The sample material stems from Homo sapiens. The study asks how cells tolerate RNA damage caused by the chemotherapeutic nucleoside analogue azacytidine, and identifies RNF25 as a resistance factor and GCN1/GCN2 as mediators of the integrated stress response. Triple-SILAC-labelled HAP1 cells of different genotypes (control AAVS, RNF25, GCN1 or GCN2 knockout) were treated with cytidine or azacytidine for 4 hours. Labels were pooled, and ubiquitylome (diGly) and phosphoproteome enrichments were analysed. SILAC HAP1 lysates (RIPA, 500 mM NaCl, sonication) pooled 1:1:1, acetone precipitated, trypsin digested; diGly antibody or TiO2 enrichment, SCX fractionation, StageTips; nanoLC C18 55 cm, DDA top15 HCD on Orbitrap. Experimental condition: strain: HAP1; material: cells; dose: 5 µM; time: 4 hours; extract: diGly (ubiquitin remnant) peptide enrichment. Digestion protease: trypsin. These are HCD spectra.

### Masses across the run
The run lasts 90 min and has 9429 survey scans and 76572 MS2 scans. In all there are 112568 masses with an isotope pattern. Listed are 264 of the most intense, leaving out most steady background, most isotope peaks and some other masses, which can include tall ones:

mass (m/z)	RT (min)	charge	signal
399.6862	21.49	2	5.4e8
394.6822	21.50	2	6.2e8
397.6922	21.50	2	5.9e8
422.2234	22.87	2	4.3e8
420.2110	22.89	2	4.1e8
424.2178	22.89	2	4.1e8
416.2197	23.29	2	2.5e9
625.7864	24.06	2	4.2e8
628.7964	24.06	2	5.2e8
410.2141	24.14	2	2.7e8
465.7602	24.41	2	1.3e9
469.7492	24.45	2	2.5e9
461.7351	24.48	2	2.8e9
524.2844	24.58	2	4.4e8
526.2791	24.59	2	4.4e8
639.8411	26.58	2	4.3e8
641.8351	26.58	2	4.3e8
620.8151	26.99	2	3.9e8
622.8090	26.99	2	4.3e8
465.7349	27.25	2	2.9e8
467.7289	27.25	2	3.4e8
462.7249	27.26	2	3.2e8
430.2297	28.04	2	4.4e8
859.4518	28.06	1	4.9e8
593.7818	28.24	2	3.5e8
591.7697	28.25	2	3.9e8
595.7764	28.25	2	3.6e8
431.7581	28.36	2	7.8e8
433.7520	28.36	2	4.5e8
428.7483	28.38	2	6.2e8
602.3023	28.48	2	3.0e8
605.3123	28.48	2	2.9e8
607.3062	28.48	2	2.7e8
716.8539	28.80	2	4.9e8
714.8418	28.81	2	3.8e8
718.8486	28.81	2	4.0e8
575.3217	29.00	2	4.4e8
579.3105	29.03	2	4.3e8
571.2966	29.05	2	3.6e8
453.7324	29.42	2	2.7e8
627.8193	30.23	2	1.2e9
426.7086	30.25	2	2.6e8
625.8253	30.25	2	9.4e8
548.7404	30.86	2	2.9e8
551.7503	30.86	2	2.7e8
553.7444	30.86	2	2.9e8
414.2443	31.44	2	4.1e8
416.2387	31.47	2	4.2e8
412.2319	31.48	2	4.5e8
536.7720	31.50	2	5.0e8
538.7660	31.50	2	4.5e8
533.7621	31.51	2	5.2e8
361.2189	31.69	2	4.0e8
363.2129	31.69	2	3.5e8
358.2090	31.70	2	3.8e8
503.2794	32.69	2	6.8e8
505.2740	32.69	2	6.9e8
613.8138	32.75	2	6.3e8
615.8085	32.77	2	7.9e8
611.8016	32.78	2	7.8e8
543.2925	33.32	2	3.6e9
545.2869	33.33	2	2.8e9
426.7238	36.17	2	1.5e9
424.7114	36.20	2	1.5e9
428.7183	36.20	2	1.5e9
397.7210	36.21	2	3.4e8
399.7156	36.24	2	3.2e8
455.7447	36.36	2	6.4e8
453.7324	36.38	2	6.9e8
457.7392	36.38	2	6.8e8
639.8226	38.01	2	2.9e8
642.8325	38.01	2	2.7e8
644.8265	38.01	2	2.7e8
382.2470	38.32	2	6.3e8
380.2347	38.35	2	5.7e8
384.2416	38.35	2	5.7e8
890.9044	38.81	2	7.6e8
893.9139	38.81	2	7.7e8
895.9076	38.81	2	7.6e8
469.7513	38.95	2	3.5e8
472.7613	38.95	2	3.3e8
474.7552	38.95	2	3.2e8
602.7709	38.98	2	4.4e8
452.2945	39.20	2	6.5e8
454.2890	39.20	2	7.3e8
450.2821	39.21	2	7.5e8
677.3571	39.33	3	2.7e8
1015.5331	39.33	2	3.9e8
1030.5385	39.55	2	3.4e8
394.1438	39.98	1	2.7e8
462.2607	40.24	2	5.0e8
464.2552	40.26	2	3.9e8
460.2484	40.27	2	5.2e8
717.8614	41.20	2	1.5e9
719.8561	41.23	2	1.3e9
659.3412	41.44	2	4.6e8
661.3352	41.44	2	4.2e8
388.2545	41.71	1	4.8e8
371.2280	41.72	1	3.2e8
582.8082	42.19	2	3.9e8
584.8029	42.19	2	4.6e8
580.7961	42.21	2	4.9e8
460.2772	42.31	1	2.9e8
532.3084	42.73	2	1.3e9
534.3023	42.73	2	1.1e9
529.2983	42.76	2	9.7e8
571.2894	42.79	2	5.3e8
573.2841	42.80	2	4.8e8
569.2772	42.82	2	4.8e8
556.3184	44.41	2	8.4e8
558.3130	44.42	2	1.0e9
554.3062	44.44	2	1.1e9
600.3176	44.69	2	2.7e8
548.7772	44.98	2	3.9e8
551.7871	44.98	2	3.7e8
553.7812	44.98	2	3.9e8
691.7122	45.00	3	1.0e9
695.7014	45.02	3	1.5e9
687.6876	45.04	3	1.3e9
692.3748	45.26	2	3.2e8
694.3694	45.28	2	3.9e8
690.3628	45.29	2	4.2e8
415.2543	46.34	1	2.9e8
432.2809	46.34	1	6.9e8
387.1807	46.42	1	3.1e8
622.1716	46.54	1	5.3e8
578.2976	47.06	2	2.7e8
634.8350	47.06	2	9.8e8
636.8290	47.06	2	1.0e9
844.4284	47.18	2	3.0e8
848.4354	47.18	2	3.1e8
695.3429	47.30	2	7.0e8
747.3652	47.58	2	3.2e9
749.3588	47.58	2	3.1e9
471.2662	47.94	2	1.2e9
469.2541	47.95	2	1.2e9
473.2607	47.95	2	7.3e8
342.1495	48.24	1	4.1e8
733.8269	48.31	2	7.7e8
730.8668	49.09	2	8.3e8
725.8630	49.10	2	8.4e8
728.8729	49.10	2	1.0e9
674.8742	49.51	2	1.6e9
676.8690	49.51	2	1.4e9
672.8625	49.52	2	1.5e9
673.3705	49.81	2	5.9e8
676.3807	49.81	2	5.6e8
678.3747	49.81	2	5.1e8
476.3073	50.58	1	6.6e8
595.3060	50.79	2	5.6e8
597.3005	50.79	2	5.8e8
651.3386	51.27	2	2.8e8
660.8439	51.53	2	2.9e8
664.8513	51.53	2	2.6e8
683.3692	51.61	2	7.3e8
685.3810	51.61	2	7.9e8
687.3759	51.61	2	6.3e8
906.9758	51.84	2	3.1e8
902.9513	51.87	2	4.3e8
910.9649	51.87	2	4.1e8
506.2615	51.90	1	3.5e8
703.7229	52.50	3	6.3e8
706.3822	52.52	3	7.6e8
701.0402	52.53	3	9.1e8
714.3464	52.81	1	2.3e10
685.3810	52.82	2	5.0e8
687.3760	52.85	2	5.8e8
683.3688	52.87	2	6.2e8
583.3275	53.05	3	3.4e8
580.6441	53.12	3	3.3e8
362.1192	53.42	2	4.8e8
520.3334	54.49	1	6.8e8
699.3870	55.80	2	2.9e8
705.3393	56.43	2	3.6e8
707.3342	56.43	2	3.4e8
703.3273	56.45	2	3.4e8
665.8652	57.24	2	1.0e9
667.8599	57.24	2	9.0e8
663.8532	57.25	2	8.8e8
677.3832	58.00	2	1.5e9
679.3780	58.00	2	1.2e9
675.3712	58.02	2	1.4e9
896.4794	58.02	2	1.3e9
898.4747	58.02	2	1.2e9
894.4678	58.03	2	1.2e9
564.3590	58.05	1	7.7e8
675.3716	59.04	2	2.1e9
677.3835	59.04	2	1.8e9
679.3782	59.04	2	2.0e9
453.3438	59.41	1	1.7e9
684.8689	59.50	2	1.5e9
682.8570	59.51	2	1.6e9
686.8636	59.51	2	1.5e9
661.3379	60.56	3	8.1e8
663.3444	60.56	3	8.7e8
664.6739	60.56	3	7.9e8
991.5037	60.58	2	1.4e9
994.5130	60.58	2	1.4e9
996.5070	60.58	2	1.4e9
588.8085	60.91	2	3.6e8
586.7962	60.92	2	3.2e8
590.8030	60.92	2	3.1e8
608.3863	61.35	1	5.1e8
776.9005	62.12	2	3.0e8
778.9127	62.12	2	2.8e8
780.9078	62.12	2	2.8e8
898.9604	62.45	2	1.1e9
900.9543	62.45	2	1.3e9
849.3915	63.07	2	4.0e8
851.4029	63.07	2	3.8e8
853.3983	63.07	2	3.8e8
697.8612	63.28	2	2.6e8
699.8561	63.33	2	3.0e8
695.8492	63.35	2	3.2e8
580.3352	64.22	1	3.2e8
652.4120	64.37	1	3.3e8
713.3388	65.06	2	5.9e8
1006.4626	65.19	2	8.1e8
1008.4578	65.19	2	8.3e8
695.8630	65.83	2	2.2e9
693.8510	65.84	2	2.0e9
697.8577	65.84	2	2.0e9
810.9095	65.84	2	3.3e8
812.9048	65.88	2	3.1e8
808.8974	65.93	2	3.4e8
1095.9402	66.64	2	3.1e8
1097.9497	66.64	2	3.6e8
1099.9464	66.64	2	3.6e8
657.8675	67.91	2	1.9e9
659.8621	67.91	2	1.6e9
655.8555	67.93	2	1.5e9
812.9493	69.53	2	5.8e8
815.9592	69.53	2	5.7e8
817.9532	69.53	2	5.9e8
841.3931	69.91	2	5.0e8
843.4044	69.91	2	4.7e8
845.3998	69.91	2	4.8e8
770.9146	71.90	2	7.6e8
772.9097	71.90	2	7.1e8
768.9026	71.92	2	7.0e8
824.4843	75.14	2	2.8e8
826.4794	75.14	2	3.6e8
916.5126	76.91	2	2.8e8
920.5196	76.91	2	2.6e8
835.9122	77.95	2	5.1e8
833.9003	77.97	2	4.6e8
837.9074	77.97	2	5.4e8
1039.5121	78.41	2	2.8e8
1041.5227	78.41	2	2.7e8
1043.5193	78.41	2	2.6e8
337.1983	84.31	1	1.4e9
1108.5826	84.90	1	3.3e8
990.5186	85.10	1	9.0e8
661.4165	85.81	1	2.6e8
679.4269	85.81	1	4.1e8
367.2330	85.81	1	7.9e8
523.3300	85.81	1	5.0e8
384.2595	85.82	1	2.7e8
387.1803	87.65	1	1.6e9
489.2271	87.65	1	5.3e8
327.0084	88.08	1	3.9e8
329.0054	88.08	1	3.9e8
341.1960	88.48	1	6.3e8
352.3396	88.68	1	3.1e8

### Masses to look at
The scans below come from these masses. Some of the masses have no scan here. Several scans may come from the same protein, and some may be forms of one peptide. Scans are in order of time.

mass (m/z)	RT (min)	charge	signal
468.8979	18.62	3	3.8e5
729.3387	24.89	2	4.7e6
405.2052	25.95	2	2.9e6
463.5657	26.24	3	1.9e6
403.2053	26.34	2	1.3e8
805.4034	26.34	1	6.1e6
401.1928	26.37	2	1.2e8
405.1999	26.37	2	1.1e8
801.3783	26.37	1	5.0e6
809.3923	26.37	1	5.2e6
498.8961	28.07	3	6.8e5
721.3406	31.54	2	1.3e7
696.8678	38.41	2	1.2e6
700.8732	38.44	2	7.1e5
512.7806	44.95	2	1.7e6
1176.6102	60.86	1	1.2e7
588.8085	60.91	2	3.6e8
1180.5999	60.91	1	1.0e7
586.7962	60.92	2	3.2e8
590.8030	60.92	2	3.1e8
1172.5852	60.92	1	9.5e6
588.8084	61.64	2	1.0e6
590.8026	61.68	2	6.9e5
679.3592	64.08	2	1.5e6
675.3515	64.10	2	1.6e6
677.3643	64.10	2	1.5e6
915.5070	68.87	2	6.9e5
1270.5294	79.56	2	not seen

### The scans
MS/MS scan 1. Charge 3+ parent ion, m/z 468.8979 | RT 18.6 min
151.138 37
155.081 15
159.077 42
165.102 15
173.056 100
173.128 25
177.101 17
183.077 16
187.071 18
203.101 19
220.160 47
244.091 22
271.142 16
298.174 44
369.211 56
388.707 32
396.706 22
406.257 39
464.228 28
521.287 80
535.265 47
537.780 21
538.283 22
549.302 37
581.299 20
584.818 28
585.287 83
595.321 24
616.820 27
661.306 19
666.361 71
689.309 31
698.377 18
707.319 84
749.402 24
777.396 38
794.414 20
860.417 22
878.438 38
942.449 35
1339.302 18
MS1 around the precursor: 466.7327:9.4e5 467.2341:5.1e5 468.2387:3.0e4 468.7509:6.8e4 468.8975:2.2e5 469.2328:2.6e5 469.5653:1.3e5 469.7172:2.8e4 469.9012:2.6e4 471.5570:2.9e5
Leading candidate: GDASK[+4.0251]EDIDTAM[+15.9949]K[+4.0251]
Confidence in the match: 99%
Assignments: {"b2": 173.056, "b7": 707.319, "y5": 585.287, "y5-CH4SO": 521.287, "y3": 369.211, "int(SK[+4.0251])": 220.160, "y2": 298.174, "int(AS)": 159.077, "y4-CH4SO": 406.257, "y8-CH4SO": 878.438, "y10-CH4SO²⁺": 549.302, "y1": 151.138, "y8": 942.449, "b7-H2O": 689.309, "y11-CH4SO²⁺": 584.818, "int(SK[+4.0251]ED)": 464.228, "y11²⁺": 616.820, "y7-CH4SO": 749.402, "b3": 244.091, "y9²⁺ iso1": 538.283, "y9²⁺": 537.780, "y10²⁺": 581.299, "y6": 698.377, "int(DA)": 187.071}

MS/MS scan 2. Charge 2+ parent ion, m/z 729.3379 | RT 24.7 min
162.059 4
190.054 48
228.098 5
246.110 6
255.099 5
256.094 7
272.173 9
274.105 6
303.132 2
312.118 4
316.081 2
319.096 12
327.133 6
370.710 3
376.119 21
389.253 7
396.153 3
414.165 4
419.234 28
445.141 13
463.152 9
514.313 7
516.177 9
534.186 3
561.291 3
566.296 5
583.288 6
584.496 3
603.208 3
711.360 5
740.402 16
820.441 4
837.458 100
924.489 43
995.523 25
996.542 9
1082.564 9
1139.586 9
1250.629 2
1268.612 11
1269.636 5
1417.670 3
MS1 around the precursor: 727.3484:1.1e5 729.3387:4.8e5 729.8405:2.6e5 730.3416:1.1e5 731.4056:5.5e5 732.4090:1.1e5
Leading candidate: [+42.0106]-M[+15.9949]EGSASPPEK[+114.0429]PR
Confidence in the match: 99%
Assignments: {"y6": 837.458, "b1": 190.054, "y7": 924.489, "y6²⁺": 419.234, "y8": 995.523, "b3": 376.119, "y5": 740.402, "b4-H2O": 445.141, "b2": 319.096, "y11": 1268.612, "y9": 1082.564, "b4": 463.152, "y2": 272.173, "y10": 1139.586, "b5-H2O": 516.177, "y3": 514.313, "int(EGS-H2O)": 256.094, "int(SAS)": 246.110, "int(EGS)": 274.105, "b2-CH4SO": 255.099, "int(PPEK[+114.0429])": 566.296, "int(SAS-H2O)": 228.098, "a1": 162.059, "y6-NH3": 820.441, "b3-CH4SO": 312.118, "b6-H2O": 603.208, "y10-H2O²⁺": 561.291, "b5": 534.186, "y11-H2O": 1250.629, "int(GSAS)": 303.132}

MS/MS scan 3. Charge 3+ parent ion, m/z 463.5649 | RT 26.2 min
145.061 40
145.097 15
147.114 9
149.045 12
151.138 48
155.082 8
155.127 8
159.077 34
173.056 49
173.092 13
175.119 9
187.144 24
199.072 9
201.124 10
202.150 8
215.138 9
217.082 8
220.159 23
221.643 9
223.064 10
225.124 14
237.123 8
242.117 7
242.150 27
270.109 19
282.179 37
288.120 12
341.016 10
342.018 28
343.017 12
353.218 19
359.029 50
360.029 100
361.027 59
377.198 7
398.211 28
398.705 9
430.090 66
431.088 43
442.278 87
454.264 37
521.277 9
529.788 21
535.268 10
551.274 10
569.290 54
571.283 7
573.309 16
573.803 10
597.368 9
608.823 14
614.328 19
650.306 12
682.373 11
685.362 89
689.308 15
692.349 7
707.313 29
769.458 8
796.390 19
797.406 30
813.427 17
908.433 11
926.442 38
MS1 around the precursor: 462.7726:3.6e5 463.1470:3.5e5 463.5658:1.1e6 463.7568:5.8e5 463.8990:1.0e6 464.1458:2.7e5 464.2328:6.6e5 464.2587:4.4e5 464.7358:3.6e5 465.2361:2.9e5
Compared with scan 1, the neutral mass is about 16.00 Da lighter. Shared peaks include scan 1's b2, b7 and y1. Shifted by that mass: scan 1's y2 to 282.179, y3 to 353.218, y5 to 569.290, y6 to 682.373, y8 to 926.442.
Leading candidate: GDASK[+4.0251]EDIDTAMK[+4.0251]
Confidence in the match: 99%
Assignments: {"y5": 569.290, "b2": 173.056, "y1": 151.138, "a2": 145.061, "y8": 926.442, "y4": 454.264, "y2": 282.179, "y7": 797.406, "b7": 707.313, "y9²⁺": 529.788, "int(DTA-H2O)": 270.109, "y3": 353.218, "y10²⁺": 573.309, "b7-H2O": 689.308, "y11²⁺": 608.823, "int(DTA)": 288.120, "y8-H2O": 908.433, "y6": 682.373, "y5-H2O": 551.274, "y9-NH3²⁺": 521.277, "int(K[+4.0251]ED)": 377.198}

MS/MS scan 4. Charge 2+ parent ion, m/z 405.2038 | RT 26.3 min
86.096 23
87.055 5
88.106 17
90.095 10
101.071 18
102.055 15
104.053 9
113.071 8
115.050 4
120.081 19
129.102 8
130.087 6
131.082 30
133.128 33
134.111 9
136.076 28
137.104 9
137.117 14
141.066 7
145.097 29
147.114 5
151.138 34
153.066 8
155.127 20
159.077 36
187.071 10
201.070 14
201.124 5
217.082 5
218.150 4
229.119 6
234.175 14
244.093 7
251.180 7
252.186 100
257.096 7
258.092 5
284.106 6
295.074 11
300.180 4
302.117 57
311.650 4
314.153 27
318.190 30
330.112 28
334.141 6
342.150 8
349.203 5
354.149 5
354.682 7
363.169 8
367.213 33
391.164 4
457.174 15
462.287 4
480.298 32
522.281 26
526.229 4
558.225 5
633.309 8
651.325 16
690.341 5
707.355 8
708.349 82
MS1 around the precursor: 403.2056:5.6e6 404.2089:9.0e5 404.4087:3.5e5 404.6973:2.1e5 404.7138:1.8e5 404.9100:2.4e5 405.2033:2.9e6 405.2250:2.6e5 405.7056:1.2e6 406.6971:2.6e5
Leading candidate: TGEGFYK[+8.0142]
Confidence in the match: 90%
Assignments: {"y6": 708.349, "b2": 159.077, "a2": 131.082, "y2": 318.190, "immonium Y": 136.076, "y4": 522.281, "y1": 155.127, "immonium F": 120.081, "y5": 651.325, "immonium E": 102.055, "y1-H2O": 137.117, "y5-H2O": 633.309, "b2-H2O": 141.066, "int(GEG)": 244.093, "int(EGF)": 334.141, "y6-H2O": 690.341, "y2-H2O": 300.180, "int(GEGF)": 391.164}

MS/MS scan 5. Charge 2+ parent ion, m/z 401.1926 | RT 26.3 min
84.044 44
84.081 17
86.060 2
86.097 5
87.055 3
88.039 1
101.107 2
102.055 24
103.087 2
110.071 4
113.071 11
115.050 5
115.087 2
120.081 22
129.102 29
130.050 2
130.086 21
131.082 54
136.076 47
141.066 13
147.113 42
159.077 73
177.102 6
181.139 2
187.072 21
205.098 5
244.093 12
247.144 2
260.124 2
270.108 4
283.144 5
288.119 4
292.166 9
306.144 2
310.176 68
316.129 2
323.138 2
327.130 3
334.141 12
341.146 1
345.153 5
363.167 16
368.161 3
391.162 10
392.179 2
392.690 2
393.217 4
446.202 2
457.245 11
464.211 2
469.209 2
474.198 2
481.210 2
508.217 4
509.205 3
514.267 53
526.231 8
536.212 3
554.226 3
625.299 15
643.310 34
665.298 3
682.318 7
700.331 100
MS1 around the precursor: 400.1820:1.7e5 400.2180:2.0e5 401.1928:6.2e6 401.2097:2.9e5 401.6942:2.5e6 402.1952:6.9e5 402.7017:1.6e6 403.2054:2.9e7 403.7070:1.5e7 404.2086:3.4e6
Compared with scan 4, the neutral mass is about 8.02 Da lighter. The peaks in common include that scan's b2. Shifted by that mass: that scan's y2 to 310.176, y4 to 514.267, y5 to 643.310, y6 to 700.331.
Leading candidate: TGEGFYK
Confidence in the match: 99%
Assignments: {"y6": 700.331, "b2": 159.077, "y2": 310.176, "a2": 131.082, "y4": 514.267, "immonium Y": 136.076, "immonium E-H2O": 84.044, "y1": 147.113, "y5": 643.310, "y1-H2O": 129.102, "immonium E": 102.055, "immonium F": 120.081, "y1-NH3": 130.086, "int(GE)": 187.072, "immonium K-NH3": 84.081, "y5-H2O": 625.299, "b2-H2O": 141.066, "int(EGF)": 334.141, "int(GEG)": 244.093, "y3": 457.245, "int(GEGF)": 391.162, "y2-H2O": 292.166, "y6-H2O": 682.318, "int(GF-CO)": 177.102, "int(GF)": 205.098, "b3": 288.119, "b3-H2O": 270.108, "int(GFY)": 368.161, "b4-H2O": 327.130, "b5-H2O": 474.198, "int(EGF-H2O)": 316.129, "immonium K": 101.107, "a3": 260.124}

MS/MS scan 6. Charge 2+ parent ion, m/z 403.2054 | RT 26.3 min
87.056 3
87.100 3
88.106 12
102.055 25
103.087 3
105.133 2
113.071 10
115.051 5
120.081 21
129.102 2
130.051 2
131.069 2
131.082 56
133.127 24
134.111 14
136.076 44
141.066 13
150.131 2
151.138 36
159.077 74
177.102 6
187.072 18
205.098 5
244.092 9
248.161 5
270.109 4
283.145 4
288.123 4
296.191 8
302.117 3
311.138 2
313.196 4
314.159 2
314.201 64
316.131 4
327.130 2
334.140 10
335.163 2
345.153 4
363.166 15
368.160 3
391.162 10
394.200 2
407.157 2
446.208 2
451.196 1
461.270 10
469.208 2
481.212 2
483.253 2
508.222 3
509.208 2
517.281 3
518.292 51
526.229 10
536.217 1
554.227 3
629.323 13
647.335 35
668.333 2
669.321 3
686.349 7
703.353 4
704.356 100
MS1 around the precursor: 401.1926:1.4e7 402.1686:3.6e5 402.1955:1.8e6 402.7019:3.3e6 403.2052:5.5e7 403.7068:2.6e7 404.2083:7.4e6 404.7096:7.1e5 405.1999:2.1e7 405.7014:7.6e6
Against scan 5, the neutral mass is about 4.03 Da heavier. Recurring here: scan 5's b2 and b3. Shifted by that mass: scan 5's y1 to 151.138, y2 to 314.201, y3 to 461.270, y4 to 518.292, y5 to 647.335.
Leading candidate: TGEGFYK[+4.0251]
Confidence in the match: 99%
Assignments: {"y6": 704.356, "b2": 159.077, "y2": 314.201, "a2": 131.082, "y4": 518.292, "immonium Y": 136.076, "y1": 151.138, "y5": 647.335, "immonium E": 102.055, "y1-H2O": 133.127, "immonium F": 120.081, "int(GE)": 187.072, "y1-NH3": 134.111, "b2-H2O": 141.066, "y5-H2O": 629.323, "int(GEGF)": 391.162, "int(EGF)": 334.140, "y3": 461.270, "int(GEG)": 244.092, "y2-H2O": 296.191, "y6-H2O": 686.349, "int(GF-CO)": 177.102, "int(GF)": 205.098, "b3": 288.123, "int(FY-CO)": 283.145, "b3-H2O": 270.109, "int(EGF-H2O)": 316.131, "int(GFY)": 368.160, "parent-H2O²⁺": 394.200, "b4-H2O": 327.130, "int(FY)": 311.138}

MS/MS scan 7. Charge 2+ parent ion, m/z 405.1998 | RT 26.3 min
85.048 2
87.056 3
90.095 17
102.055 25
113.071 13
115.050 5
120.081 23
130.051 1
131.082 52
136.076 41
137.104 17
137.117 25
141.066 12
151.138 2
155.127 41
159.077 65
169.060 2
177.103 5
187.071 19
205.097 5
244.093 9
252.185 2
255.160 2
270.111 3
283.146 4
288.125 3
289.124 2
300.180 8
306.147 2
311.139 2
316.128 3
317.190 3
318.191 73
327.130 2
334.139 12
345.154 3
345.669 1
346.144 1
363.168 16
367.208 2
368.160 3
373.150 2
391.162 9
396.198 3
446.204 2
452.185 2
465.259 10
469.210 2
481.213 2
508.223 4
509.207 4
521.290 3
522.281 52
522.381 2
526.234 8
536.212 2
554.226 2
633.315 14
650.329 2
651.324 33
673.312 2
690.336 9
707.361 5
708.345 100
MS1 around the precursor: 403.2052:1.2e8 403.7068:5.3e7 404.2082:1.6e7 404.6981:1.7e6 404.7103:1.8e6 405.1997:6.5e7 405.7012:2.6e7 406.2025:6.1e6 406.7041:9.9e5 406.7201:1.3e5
The same precursor as scan 4 and at about the same time. Recurring here: that scan's b2, y1, y2, y4, y5 and y6.
Leading candidate: TGEGFYK[+8.0142]
Confidence in the match: 99%
Assignments: {"y6": 708.345, "y2": 318.191, "b2": 159.077, "y4": 522.281, "a2": 131.082, "y1": 155.127, "immonium Y": 136.076, "y5": 651.324, "immonium E": 102.055, "y1-H2O": 137.117, "immonium F": 120.081, "int(GE)": 187.071, "y5-H2O": 633.315, "int(EGF)": 334.139, "b2-H2O": 141.066, "y3": 465.259, "int(GEGF)": 391.162, "int(GEG)": 244.093, "y6-H2O": 690.336, "y2-H2O": 300.180, "int(GF-CO)": 177.103, "int(GF)": 205.097, "int(FY-CO)": 283.146, "int(EGF-H2O)": 316.128, "b3-H2O": 270.111, "int(GFY)": 368.160, "parent-H2O²⁺": 396.198, "b4-H2O": 327.130, "int(GE-H2O)": 169.060, "int(FY)": 311.139, "y6-H2O²⁺": 345.669}

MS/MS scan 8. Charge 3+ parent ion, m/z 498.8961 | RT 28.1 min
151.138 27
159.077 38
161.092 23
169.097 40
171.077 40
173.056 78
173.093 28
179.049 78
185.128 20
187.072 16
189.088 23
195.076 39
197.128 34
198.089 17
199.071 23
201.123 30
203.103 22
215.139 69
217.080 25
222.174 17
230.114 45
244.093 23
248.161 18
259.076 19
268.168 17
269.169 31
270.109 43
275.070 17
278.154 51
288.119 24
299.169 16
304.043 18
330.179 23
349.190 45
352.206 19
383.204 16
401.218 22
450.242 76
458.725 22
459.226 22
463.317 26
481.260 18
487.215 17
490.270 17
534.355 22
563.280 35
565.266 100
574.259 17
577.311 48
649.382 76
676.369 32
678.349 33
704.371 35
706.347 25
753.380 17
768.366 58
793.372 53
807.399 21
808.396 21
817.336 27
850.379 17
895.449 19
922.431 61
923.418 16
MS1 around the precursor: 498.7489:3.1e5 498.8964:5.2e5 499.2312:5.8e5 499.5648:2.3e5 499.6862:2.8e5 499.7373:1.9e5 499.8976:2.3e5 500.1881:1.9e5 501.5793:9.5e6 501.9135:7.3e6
Leading candidate: GDASK[+114.0429]EDIDTAMK
Confidence in the match: 99%
Assignments: {"y5": 565.266, "b2": 173.056, "y4": 450.242, "y8": 922.431, "y7": 793.372, "y2": 278.154, "y3": 349.190, "int(DTA-H2O)": 270.109, "y6": 678.349, "b7": 817.336, "int(DTA)": 288.119, "b3": 244.093, "int(K[+114.0429]ED)": 487.215}

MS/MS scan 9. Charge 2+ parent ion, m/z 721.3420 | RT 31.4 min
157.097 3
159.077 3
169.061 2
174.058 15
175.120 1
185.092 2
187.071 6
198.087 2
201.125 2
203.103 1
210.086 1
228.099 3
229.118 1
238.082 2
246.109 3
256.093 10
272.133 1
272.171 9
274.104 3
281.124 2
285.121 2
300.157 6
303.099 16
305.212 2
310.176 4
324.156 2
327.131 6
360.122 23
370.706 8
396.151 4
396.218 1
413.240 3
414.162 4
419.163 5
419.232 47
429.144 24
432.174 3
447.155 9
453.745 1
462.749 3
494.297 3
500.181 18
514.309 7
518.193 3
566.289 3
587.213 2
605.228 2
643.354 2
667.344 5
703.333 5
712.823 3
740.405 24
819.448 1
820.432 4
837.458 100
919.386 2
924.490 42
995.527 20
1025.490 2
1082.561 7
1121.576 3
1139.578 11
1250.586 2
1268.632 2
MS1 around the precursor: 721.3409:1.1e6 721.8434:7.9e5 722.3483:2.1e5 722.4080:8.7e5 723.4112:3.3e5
Against scan 2, the neutral mass is about 15.99 Da lighter. The peaks in common include that scan's y5, y6, y6²⁺, y7, y8, y9, y10 and y11. Moved by the same mass: that scan's b1 to 174.058, b2 to 303.099, b3 to 360.122, b4 to 447.155, b5 to 518.193.
Leading candidate: [+42.0106]-MEGSASPPEK[+114.0429]PR
Confidence in the match: 99%
Assignments: {"y6": 837.458, "y6²⁺": 419.232, "y7": 924.490, "y5": 740.405, "b4-H2O": 429.144, "b3": 360.122, "y8": 995.527, "b5-H2O": 500.181, "b2": 303.099, "b1": 174.058, "y10": 1139.578, "int(EGS-H2O)": 256.093, "y2": 272.171, "b4": 447.155, "y3": 514.309, "y9": 1082.561, "int(EG)": 187.071, "a4": 419.163, "y6-NH3": 820.432, "int(EGS)": 274.104, "b5": 518.193, "int(SAS)": 246.109, "y7²⁺": 462.749, "int(SAS-H2O)": 228.099, "int(SP-CO)": 157.097, "parent-NH3²⁺": 712.823, "y10-H2O": 1121.576, "int(SA)": 159.077, "b6": 605.228, "int(EG-H2O)": 169.061, "y4": 643.354, "int(PPE)": 324.156, "int(SP)": 185.092, "b6-H2O": 587.213, "y11": 1268.632, "y6-H2O": 819.448, "y1": 175.120, "y7-H2O²⁺": 453.745}

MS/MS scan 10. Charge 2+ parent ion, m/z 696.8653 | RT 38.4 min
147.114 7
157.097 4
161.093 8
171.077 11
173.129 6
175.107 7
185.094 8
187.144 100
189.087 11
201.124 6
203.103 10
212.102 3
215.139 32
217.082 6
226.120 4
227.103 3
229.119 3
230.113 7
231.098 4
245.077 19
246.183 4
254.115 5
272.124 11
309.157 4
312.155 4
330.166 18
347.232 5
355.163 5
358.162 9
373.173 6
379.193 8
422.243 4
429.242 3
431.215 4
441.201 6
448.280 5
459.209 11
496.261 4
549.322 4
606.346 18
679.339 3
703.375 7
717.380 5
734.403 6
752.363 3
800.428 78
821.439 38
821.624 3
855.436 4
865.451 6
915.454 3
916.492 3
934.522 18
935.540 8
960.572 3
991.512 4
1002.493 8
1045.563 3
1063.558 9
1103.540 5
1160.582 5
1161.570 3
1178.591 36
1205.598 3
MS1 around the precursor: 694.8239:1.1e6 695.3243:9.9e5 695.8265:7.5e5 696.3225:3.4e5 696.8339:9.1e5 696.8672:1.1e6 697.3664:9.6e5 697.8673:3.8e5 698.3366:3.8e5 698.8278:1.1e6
Leading candidate: TLDELSQGTTTVK
Confidence in the match: 99%
Assignments: {"a2": 187.144, "y8": 821.439, "y11": 1178.591, "b2": 215.139, "int(DE)": 245.077, "y9": 934.522, "b3": 330.166, "y6": 606.346, "b4": 459.209, "int(TT)": 203.103, "int(LDE)": 358.162, "y10": 1063.558, "int(TT-H2O)": 185.094, "int(TT-CO)": 175.107, "y1": 147.114, "y7": 734.403, "b4-H2O": 441.201, "int(DE-CO)": 217.082, "int(LS-CO)": 173.129, "int(LS)": 201.124, "y4": 448.280, "y3": 347.232, "y7-NH3": 717.380, "y11-H2O": 1160.582, "a4": 431.215, "y2": 246.183, "b3-H2O": 312.155, "y5": 549.322, "y11-NH3": 1161.570, "int(LD)": 229.119, "y10-H2O": 1045.563}

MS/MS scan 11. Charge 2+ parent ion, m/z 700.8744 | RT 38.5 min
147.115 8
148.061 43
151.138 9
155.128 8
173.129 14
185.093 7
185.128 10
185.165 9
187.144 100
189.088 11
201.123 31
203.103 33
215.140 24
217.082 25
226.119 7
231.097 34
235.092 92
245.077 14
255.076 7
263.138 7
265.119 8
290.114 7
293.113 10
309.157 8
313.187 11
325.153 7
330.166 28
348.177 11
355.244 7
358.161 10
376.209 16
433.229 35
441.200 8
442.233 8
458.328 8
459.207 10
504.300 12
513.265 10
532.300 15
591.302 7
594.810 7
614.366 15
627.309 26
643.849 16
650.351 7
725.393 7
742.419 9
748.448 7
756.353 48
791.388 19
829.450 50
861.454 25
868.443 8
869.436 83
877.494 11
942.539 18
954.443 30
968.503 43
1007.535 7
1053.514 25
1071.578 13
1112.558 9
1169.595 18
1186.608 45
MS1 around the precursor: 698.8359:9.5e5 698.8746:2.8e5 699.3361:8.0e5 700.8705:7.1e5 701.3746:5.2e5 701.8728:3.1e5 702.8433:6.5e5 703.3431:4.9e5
Relative to scan 10, the neutral mass is about 8.02 Da heavier. Shared peaks include that scan's b2, b3 and b4. Moved by the same mass: scan 10's y1 to 155.128, y3 to 355.244, y6 to 614.366, y7 to 742.419, y8 to 829.450.
Leading candidate: TLDELSQGTTTVK[+8.0142]
Confidence in the match: 99%
Assignments: {"a2": 187.144, "y8": 829.450, "y11": 1186.608, "b3": 330.166, "b2": 215.140, "y9": 942.539, "y11-NH3": 1169.595, "y6": 614.366, "y10": 1071.578, "b4": 459.207, "int(LDE)": 358.161, "y7": 742.419, "b4-H2O": 441.200, "y1": 155.128, "y7-NH3": 725.393, "y12²⁺": 650.351, "y3": 355.244}

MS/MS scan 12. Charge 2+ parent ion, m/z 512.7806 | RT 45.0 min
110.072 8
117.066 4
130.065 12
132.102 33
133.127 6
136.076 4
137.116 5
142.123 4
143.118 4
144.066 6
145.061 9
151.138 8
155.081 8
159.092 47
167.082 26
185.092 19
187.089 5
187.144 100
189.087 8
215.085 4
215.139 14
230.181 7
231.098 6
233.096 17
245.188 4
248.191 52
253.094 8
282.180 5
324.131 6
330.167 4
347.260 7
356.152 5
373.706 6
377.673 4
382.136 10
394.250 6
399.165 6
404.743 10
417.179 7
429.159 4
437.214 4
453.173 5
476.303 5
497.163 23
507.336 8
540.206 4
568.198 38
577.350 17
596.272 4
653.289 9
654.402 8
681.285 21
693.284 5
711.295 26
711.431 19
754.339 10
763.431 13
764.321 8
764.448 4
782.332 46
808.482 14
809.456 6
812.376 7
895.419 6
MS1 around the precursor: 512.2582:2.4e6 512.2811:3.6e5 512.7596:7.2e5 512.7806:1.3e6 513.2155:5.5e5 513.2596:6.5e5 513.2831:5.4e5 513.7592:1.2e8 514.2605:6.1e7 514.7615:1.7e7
Leading candidate: DTPGFIVNR[+6.0201]
Confidence in the match: 85%
Other contenders: none of these (confidence 15%)
Assignments: {"y6": 711.431, "y7": 808.482, "y7²⁺": 404.743, "y4": 507.336, "y5": 654.402, "a2": 189.087, "y3": 394.250}

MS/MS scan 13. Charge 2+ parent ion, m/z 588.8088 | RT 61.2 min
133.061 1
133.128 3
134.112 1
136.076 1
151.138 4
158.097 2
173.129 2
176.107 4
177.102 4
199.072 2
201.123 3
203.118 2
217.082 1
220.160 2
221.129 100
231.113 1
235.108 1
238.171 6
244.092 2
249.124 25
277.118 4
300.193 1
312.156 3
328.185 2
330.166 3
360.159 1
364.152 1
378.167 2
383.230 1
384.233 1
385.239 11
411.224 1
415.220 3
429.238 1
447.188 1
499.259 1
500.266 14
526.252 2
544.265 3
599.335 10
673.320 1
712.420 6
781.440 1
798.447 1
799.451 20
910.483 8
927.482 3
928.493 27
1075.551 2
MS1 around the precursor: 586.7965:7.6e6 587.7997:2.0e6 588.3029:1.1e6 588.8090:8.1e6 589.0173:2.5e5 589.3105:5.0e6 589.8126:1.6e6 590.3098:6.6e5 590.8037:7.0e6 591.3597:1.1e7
Leading candidate: TFESLVDFSK[+4.0251]
Confidence in the match: 99%
Assignments: {"a2": 221.129, "y8": 928.493, "b2": 249.124, "y7": 799.451, "y4": 500.266, "y3": 385.239, "y5": 599.335, "y8-H2O": 910.483, "y2": 238.171, "y6": 712.420, "int(FE)": 277.118, "y1": 151.138, "int(ESL-H2O)": 312.156, "int(SL)": 201.123, "int(ESL)": 330.166, "y1-H2O": 133.128, "int(SLVD)": 415.220, "b3": 378.167, "int(SL-CO)": 173.129, "int(LVD)": 328.185, "int(ES-H2O)": 199.072, "y2-H2O": 220.160, "int(FS)": 235.108, "int(ES)": 217.082, "y1-NH3": 134.112, "b2-H2O": 231.113, "b4-H2O": 447.188, "int(ESLV)": 429.238, "int(FES)": 364.152, "y7-H2O": 781.440, "int(SLV)": 300.193, "b3-H2O": 360.159}

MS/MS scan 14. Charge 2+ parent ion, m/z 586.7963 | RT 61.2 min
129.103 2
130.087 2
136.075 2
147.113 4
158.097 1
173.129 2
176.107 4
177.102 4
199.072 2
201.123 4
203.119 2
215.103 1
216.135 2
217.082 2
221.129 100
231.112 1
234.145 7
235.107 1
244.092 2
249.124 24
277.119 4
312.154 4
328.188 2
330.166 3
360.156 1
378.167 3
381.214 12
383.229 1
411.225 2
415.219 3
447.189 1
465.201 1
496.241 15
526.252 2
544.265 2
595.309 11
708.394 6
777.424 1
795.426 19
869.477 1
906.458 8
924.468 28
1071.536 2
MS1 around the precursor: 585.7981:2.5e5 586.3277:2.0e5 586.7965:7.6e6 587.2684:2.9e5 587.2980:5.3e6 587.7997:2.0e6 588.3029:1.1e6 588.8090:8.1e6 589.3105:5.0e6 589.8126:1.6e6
Compared with scan 13, this peptide measures about 4.03 Da lighter. Shared peaks include that scan's b2 and b3. Moved by the same mass: scan 13's y1 to 147.113, y2 to 234.145, y3 to 381.214, y4 to 496.241, y5 to 595.309.
Leading candidate: TFESLVDFSK
Confidence in the match: 99%
Assignments: {"a2": 221.129, "y8": 924.468, "b2": 249.124, "y7": 795.426, "y4": 496.241, "y3": 381.214, "y5": 595.309, "y8-H2O": 906.458, "y2": 234.145, "y6": 708.394, "y1": 147.113, "int(FE)": 277.119, "int(SL)": 201.123, "int(ESL-H2O)": 312.154, "int(SLVD)": 415.219, "int(ESL)": 330.166, "b3": 378.167, "y1-H2O": 129.103, "y9": 1071.536, "int(ES-H2O)": 199.072, "int(SL-CO)": 173.129, "y1-NH3": 130.087, "int(ES)": 217.082, "int(LVD)": 328.188, "y2-H2O": 216.135, "b4-H2O": 447.189, "int(VD)": 215.103, "b4": 465.201, "b2-H2O": 231.112, "b3-H2O": 360.156, "int(FS)": 235.107}

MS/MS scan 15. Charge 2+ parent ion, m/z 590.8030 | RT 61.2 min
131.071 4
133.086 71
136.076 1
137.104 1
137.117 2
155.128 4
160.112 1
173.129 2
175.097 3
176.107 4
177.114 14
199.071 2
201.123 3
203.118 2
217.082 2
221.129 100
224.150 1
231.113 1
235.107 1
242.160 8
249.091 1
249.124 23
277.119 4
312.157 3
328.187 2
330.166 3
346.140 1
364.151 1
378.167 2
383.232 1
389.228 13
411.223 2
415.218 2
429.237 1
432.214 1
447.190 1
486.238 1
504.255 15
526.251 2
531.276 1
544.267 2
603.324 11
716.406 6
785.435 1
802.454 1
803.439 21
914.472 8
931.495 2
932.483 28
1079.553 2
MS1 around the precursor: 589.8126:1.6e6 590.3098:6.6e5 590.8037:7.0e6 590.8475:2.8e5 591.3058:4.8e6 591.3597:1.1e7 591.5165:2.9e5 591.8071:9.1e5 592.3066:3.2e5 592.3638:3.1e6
Against scan 14, this peptide measures about 8.01 Da heavier. Recurring here: scan 14's b2 and b3. Moved by the same mass: that scan's y1 to 155.128, y2 to 242.160, y3 to 389.228, y4 to 504.255, y5 to 603.324.
Leading candidate: TFESLVDFSK[+8.0142]
Confidence in the match: 99%
Assignments: {"a2": 221.129, "y8": 932.483, "b2": 249.124, "y7": 803.439, "y4": 504.255, "y3": 389.228, "y5": 603.324, "y8-H2O": 914.472, "y2": 242.160, "y6": 716.406, "int(FE)": 277.119, "y1": 155.128, "int(SL)": 201.123, "int(ESL-H2O)": 312.157, "int(ESL)": 330.166, "int(SLVD)": 415.218, "y1-H2O": 137.117, "b3": 378.167, "int(LVD)": 328.187, "int(SL-CO)": 173.129, "y9": 1079.553, "int(ES)": 217.082, "int(ES-H2O)": 199.071, "int(FES)": 364.151, "b2-H2O": 231.113, "b4-H2O": 447.190, "y2-H2O": 224.150, "int(FES-H2O)": 346.140, "y7-H2O": 785.435, "y9-H2O²⁺": 531.276, "int(FS)": 235.107, "int(ESLV)": 429.237}

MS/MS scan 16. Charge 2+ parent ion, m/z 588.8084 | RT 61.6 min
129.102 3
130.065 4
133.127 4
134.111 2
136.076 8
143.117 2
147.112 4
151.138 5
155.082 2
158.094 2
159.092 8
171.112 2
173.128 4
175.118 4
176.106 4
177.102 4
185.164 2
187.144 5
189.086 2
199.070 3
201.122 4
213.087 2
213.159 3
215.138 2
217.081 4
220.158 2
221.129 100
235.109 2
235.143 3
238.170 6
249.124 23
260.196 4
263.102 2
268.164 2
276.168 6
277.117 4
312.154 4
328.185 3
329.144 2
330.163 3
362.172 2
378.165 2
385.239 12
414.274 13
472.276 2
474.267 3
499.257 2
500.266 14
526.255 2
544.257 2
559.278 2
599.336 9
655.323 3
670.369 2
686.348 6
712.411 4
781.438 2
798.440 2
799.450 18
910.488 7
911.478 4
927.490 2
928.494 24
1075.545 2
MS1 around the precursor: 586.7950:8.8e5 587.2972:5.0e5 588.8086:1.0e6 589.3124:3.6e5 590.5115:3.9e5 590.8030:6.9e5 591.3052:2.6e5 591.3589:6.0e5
The same precursor as scan 13 and at about the same time. The peaks in common include that scan's b3, y1, y2, y3, y4, y5, y7 and y8.
Leading candidate: TFESLVDFSK[+4.0251]
Confidence in the match: 99%
Assignments: {"a2": 221.129, "y8": 928.494, "b2": 249.124, "y7": 799.450, "y4": 500.266, "y3": 385.239, "y5": 599.336, "y8-H2O": 910.488, "y2": 238.170, "y1": 151.138, "int(SL)": 201.122, "int(FE)": 277.117, "int(ES)": 217.081, "int(SL-CO)": 173.128, "y1-H2O": 133.127, "int(ES-H2O)": 199.070, "int(LV)": 213.159, "int(LVD)": 328.185, "int(LV-CO)": 185.164, "int(DF)": 263.102, "y1-NH3": 134.111, "int(ES-CO)": 189.086, "b3": 378.165, "y7-H2O": 781.438, "int(VDF)": 362.172, "y2-H2O": 220.158, "int(FS)": 235.109}

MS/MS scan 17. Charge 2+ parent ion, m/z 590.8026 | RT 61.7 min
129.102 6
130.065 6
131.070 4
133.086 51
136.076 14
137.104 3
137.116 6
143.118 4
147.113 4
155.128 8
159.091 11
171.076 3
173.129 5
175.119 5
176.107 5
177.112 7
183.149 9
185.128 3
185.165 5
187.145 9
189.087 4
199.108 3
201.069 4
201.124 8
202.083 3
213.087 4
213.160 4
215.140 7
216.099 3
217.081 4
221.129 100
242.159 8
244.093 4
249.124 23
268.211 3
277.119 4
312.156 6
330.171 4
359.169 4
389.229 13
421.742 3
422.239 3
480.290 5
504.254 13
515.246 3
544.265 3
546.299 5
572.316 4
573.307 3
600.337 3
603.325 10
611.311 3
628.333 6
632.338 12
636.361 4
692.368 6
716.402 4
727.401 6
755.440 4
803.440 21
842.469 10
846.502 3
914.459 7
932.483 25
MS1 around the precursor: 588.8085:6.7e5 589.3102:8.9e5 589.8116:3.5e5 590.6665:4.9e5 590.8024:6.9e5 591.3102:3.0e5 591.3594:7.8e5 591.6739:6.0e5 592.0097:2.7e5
Same precursor as scan 15 and at about the same time. Recurring here: that scan's y1, y2, y3, y4, y5, y6, y7 and y8.
Leading candidate: TFESLVDFSK[+8.0142]
Confidence in the match: 99%
Assignments: {"a2": 221.129, "y8": 932.483, "b2": 249.124, "y7": 803.440, "y4": 504.254, "y3": 389.229, "y5": 603.325, "y1": 155.128, "y2": 242.159, "int(SL)": 201.124, "y1-H2O": 137.116, "int(LV-CO)": 185.165, "int(SL-CO)": 173.129, "y6": 716.402, "int(LV)": 213.160, "int(ES-CO)": 189.087, "int(ES)": 217.081, "int(FE)": 277.119}

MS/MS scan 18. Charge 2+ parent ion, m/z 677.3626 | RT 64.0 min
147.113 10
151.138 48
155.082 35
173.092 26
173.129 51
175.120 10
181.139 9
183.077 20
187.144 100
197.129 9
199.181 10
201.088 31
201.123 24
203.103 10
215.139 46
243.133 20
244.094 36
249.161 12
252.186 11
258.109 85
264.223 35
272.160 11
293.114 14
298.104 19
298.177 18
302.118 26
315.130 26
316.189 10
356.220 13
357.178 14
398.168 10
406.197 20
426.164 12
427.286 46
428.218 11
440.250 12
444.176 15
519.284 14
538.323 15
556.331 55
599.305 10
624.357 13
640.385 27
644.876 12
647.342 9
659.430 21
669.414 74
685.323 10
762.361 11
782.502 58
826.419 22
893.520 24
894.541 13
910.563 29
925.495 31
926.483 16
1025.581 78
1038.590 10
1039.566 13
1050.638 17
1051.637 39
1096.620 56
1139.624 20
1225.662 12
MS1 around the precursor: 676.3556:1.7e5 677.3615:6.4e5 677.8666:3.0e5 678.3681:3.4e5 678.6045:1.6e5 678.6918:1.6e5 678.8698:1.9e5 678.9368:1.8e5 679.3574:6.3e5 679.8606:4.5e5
Leading candidate: GAEADQIIEYLK[+4.0251]
Confidence in the match: 99%
Assignments: {"b3": 258.109, "y8": 1025.581, "y5": 669.414, "y6": 782.502, "y9": 1096.620, "y4": 556.331, "y1": 151.138, "int(IE-CO)": 215.139, "y3": 427.286, "int(DQ)": 244.094, "y2": 264.223, "int(AE)": 201.088, "y7": 910.563, "int(ADQ)": 315.130, "int(AE-CO)": 173.092, "y7-NH3": 893.520, "int(IEY)": 406.197, "int(IE)": 243.133, "int(AE-H2O)": 183.077, "b5": 444.176, "y4-H2O": 538.323, "int(DQI)": 357.178, "int(EY)": 293.114, "int(IIEY)": 519.284, "int(IIE)": 356.220, "y10": 1225.662, "b5-H2O": 426.164, "int(ADQI)": 428.218, "b7": 685.323}

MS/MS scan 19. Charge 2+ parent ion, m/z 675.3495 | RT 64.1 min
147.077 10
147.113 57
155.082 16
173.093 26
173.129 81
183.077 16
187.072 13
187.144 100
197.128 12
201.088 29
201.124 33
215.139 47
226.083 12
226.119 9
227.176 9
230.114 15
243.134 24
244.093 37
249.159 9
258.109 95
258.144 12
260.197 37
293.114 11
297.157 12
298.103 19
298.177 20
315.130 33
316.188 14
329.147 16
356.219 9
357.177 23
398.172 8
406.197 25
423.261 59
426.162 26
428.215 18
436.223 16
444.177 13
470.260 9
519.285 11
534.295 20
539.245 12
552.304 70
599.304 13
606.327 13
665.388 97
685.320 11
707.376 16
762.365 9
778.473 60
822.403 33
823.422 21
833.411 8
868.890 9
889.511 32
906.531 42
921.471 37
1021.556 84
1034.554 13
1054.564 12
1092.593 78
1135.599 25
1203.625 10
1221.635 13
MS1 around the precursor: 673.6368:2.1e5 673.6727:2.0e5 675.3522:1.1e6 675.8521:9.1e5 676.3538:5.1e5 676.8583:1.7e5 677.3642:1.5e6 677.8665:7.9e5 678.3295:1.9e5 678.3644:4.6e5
Compared with scan 18, the neutral mass is about 4.03 Da lighter. Recurring here: that scan's b3, b5 and b7. Moved by the same mass: that scan's y1 to 147.113, y2 to 260.197, y3 to 423.261, y4 to 552.304, y5 to 665.388.
Leading candidate: GAEADQIIEYLK
Confidence in the match: 99%
Assignments: {"y5": 665.388, "b3": 258.109, "y8": 1021.556, "y9": 1092.593, "y4": 552.304, "y6": 778.473, "y3": 423.261, "y1": 147.113, "int(IE-CO)": 215.139, "y7": 906.531, "y2": 260.197, "int(DQ)": 244.093, "int(ADQ)": 315.130, "y7-NH3": 889.511, "int(AE)": 201.088, "int(AE-CO)": 173.093, "b5-H2O": 426.162, "int(IEY)": 406.197, "int(IE)": 243.134, "int(DQI)": 357.177, "y4-H2O": 534.295, "int(ADQI)": 428.215, "int(AE-H2O)": 183.077, "b4": 329.147, "a3": 230.114, "b5": 444.177, "int(AD)": 187.072, "y10": 1221.635, "int(EY)": 293.114, "b7": 685.320, "int(IIEY)": 519.285, "y10-H2O": 1203.625, "int(IIE)": 356.219, "int(II)": 227.176, "int(DQII)": 470.260}

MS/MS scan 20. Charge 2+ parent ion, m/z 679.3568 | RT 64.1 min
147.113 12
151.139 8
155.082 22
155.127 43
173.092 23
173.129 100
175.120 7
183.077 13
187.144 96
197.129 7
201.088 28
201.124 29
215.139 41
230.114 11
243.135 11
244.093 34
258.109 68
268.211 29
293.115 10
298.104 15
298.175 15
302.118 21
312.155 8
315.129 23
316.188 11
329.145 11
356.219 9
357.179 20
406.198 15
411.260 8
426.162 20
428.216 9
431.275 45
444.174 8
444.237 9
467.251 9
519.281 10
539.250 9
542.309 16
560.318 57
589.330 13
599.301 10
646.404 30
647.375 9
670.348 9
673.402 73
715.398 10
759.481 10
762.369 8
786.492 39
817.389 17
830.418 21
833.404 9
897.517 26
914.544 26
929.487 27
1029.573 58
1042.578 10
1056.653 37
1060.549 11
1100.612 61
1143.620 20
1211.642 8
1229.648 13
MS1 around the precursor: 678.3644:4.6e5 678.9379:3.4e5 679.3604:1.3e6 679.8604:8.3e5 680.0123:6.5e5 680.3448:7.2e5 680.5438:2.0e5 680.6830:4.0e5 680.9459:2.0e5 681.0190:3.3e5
Compared with scan 19, the neutral mass is about 8.01 Da heavier. Shared peaks include that scan's b3, b4 and b5. Moved by the same mass: scan 19's y1 to 155.127, y2 to 268.211, y3 to 431.275, y4 to 560.318, y5 to 673.402.
Leading candidate: GAEADQIIEYLK[+8.0142]
Confidence in the match: 99%
Assignments: {"y5": 673.402, "b3": 258.109, "y9": 1100.612, "y8": 1029.573, "y4": 560.318, "y3": 431.275, "y1": 155.127, "int(IE-CO)": 215.139, "y6": 786.492, "int(DQ)": 244.093, "y2": 268.211, "int(AE)": 201.088, "y7": 914.544, "y7-NH3": 897.517, "int(AE-CO)": 173.092, "int(ADQ)": 315.129, "b5-H2O": 426.162, "int(DQI)": 357.179, "y4-H2O": 542.309, "int(IEY)": 406.198, "y10": 1229.648, "int(AE-H2O)": 183.077, "int(IE)": 243.135, "b4": 329.145, "a3": 230.114, "int(IIEY)": 519.281, "int(EY)": 293.115, "parent-H2O²⁺": 670.348, "int(IIE)": 356.219, "int(ADQI)": 428.216, "b5": 444.174, "y10-H2O": 1211.642}

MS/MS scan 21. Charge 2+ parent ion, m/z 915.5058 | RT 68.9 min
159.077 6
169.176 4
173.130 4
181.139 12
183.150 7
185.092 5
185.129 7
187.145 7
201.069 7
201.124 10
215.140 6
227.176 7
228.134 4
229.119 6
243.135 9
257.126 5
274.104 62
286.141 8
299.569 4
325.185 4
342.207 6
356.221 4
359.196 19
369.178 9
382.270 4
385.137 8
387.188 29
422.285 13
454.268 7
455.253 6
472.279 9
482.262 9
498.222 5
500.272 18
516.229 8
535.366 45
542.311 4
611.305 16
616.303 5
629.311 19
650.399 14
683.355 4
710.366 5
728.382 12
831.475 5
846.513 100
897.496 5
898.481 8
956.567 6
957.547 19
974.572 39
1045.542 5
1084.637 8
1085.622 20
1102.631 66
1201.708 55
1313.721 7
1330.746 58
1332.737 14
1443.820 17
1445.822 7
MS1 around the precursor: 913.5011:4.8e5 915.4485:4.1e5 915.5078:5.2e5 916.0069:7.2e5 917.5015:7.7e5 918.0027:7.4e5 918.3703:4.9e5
Leading candidate: TGDLLEVQQPVDLGALR[+6.0201]
Confidence in the match: 99%
Assignments: {"y8": 846.513, "y10": 1102.631, "b3": 274.104, "y12": 1330.746, "y11": 1201.708, "y5": 535.366, "y9": 974.572, "b4": 387.188, "b6": 629.311, "y9-NH3": 957.547, "a4": 359.196, "b5": 500.272, "y13": 1443.820, "b6-H2O": 611.305, "y6": 650.399, "y4": 422.285, "y1": 181.139, "b7": 728.382, "int(DL-CO)": 201.124, "a5": 472.279, "b4-H2O": 369.178, "b5-H2O": 482.262, "int(LE)": 243.135, "int(GDL)": 286.141, "int(AL)": 185.129, "int(LL)": 227.176, "y12-NH3": 1313.721, "b2": 159.077, "y9-H2O": 956.567, "int(LE-CO)": 215.140, "int(DL)": 229.119, "int(QQ)": 257.126, "b7-H2O": 710.366, "int(VQ)": 228.134, "int(QPV)": 325.185, "int(LLE)": 356.221}

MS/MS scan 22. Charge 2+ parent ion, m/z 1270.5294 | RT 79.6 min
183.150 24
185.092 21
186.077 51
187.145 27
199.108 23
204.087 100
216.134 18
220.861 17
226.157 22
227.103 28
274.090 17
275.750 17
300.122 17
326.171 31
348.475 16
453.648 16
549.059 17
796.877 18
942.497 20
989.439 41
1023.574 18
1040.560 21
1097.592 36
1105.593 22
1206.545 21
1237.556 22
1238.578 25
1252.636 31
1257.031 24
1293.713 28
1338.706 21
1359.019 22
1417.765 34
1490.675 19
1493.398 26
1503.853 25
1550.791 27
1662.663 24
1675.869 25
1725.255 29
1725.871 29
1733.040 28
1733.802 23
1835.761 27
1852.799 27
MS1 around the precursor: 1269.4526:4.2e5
Leading candidate: unassigned

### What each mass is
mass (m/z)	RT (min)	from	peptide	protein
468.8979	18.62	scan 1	GDASK[+4.0251]EDIDTAM[+15.9949]K[+4.0251]	HADH
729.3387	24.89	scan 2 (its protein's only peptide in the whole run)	[+42.0106]-M[+15.9949]EGSASPPEK[+114.0429]PR	SLC46A1 (rests on one peptide)
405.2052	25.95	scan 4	TGEGFYK[+8.0142]	HADH
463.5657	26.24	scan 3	GDASK[+4.0251]EDIDTAMK[+4.0251]	HADH
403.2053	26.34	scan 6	TGEGFYK[+4.0251]	HADH
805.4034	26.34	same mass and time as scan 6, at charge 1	TGEGFYK[+4.0251]	HADH
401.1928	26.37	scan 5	TGEGFYK	HADH
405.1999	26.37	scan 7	TGEGFYK[+8.0142]	HADH
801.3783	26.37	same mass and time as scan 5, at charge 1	TGEGFYK	HADH
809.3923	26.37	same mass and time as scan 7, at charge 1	TGEGFYK[+8.0142]	HADH
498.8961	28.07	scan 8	GDASK[+114.0429]EDIDTAMK	HADH
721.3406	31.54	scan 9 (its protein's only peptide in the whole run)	[+42.0106]-MEGSASPPEK[+114.0429]PR	SLC46A1 (rests on one peptide)
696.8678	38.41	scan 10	TLDELSQGTTTVK	EPPK1
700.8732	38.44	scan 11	TLDELSQGTTTVK[+8.0142]	EPPK1
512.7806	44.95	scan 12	DTPGFIVNR[+6.0201]	HADH
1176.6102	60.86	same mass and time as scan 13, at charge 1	TFESLVDFSK[+4.0251]	HADH
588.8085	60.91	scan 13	TFESLVDFSK[+4.0251]	HADH
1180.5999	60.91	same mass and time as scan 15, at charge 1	TFESLVDFSK[+8.0142]	HADH
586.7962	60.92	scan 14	TFESLVDFSK	HADH
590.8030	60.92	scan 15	TFESLVDFSK[+8.0142]	HADH
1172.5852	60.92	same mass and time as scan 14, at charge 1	TFESLVDFSK	HADH
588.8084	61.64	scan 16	TFESLVDFSK[+4.0251]	HADH
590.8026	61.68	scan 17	TFESLVDFSK[+8.0142]	HADH
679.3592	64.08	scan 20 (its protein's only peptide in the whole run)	GAEADQIIEYLK[+8.0142]	AIMP1 (rests on one peptide)
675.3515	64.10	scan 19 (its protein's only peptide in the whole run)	GAEADQIIEYLK	AIMP1 (rests on one peptide)
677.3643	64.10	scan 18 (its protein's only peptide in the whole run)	GAEADQIIEYLK[+4.0251]	AIMP1 (rests on one peptide)
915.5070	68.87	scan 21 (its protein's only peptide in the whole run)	TGDLLEVQQPVDLGALR[+6.0201]	OPLAH (rests on one peptide)
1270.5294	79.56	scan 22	unlabelled	-

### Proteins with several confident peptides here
- Scans 1, 3, 4, 5, 6, 7, 8, 12, 13, 14, 15, 16 and 17: 4 peptides of Hydroxyacyl-coenzyme A dehydrogenase, mitochondrial (HADH, Q16836). These scans cover residues 193-202, 213-221, 237-249 and 306-312 of its 314 residues.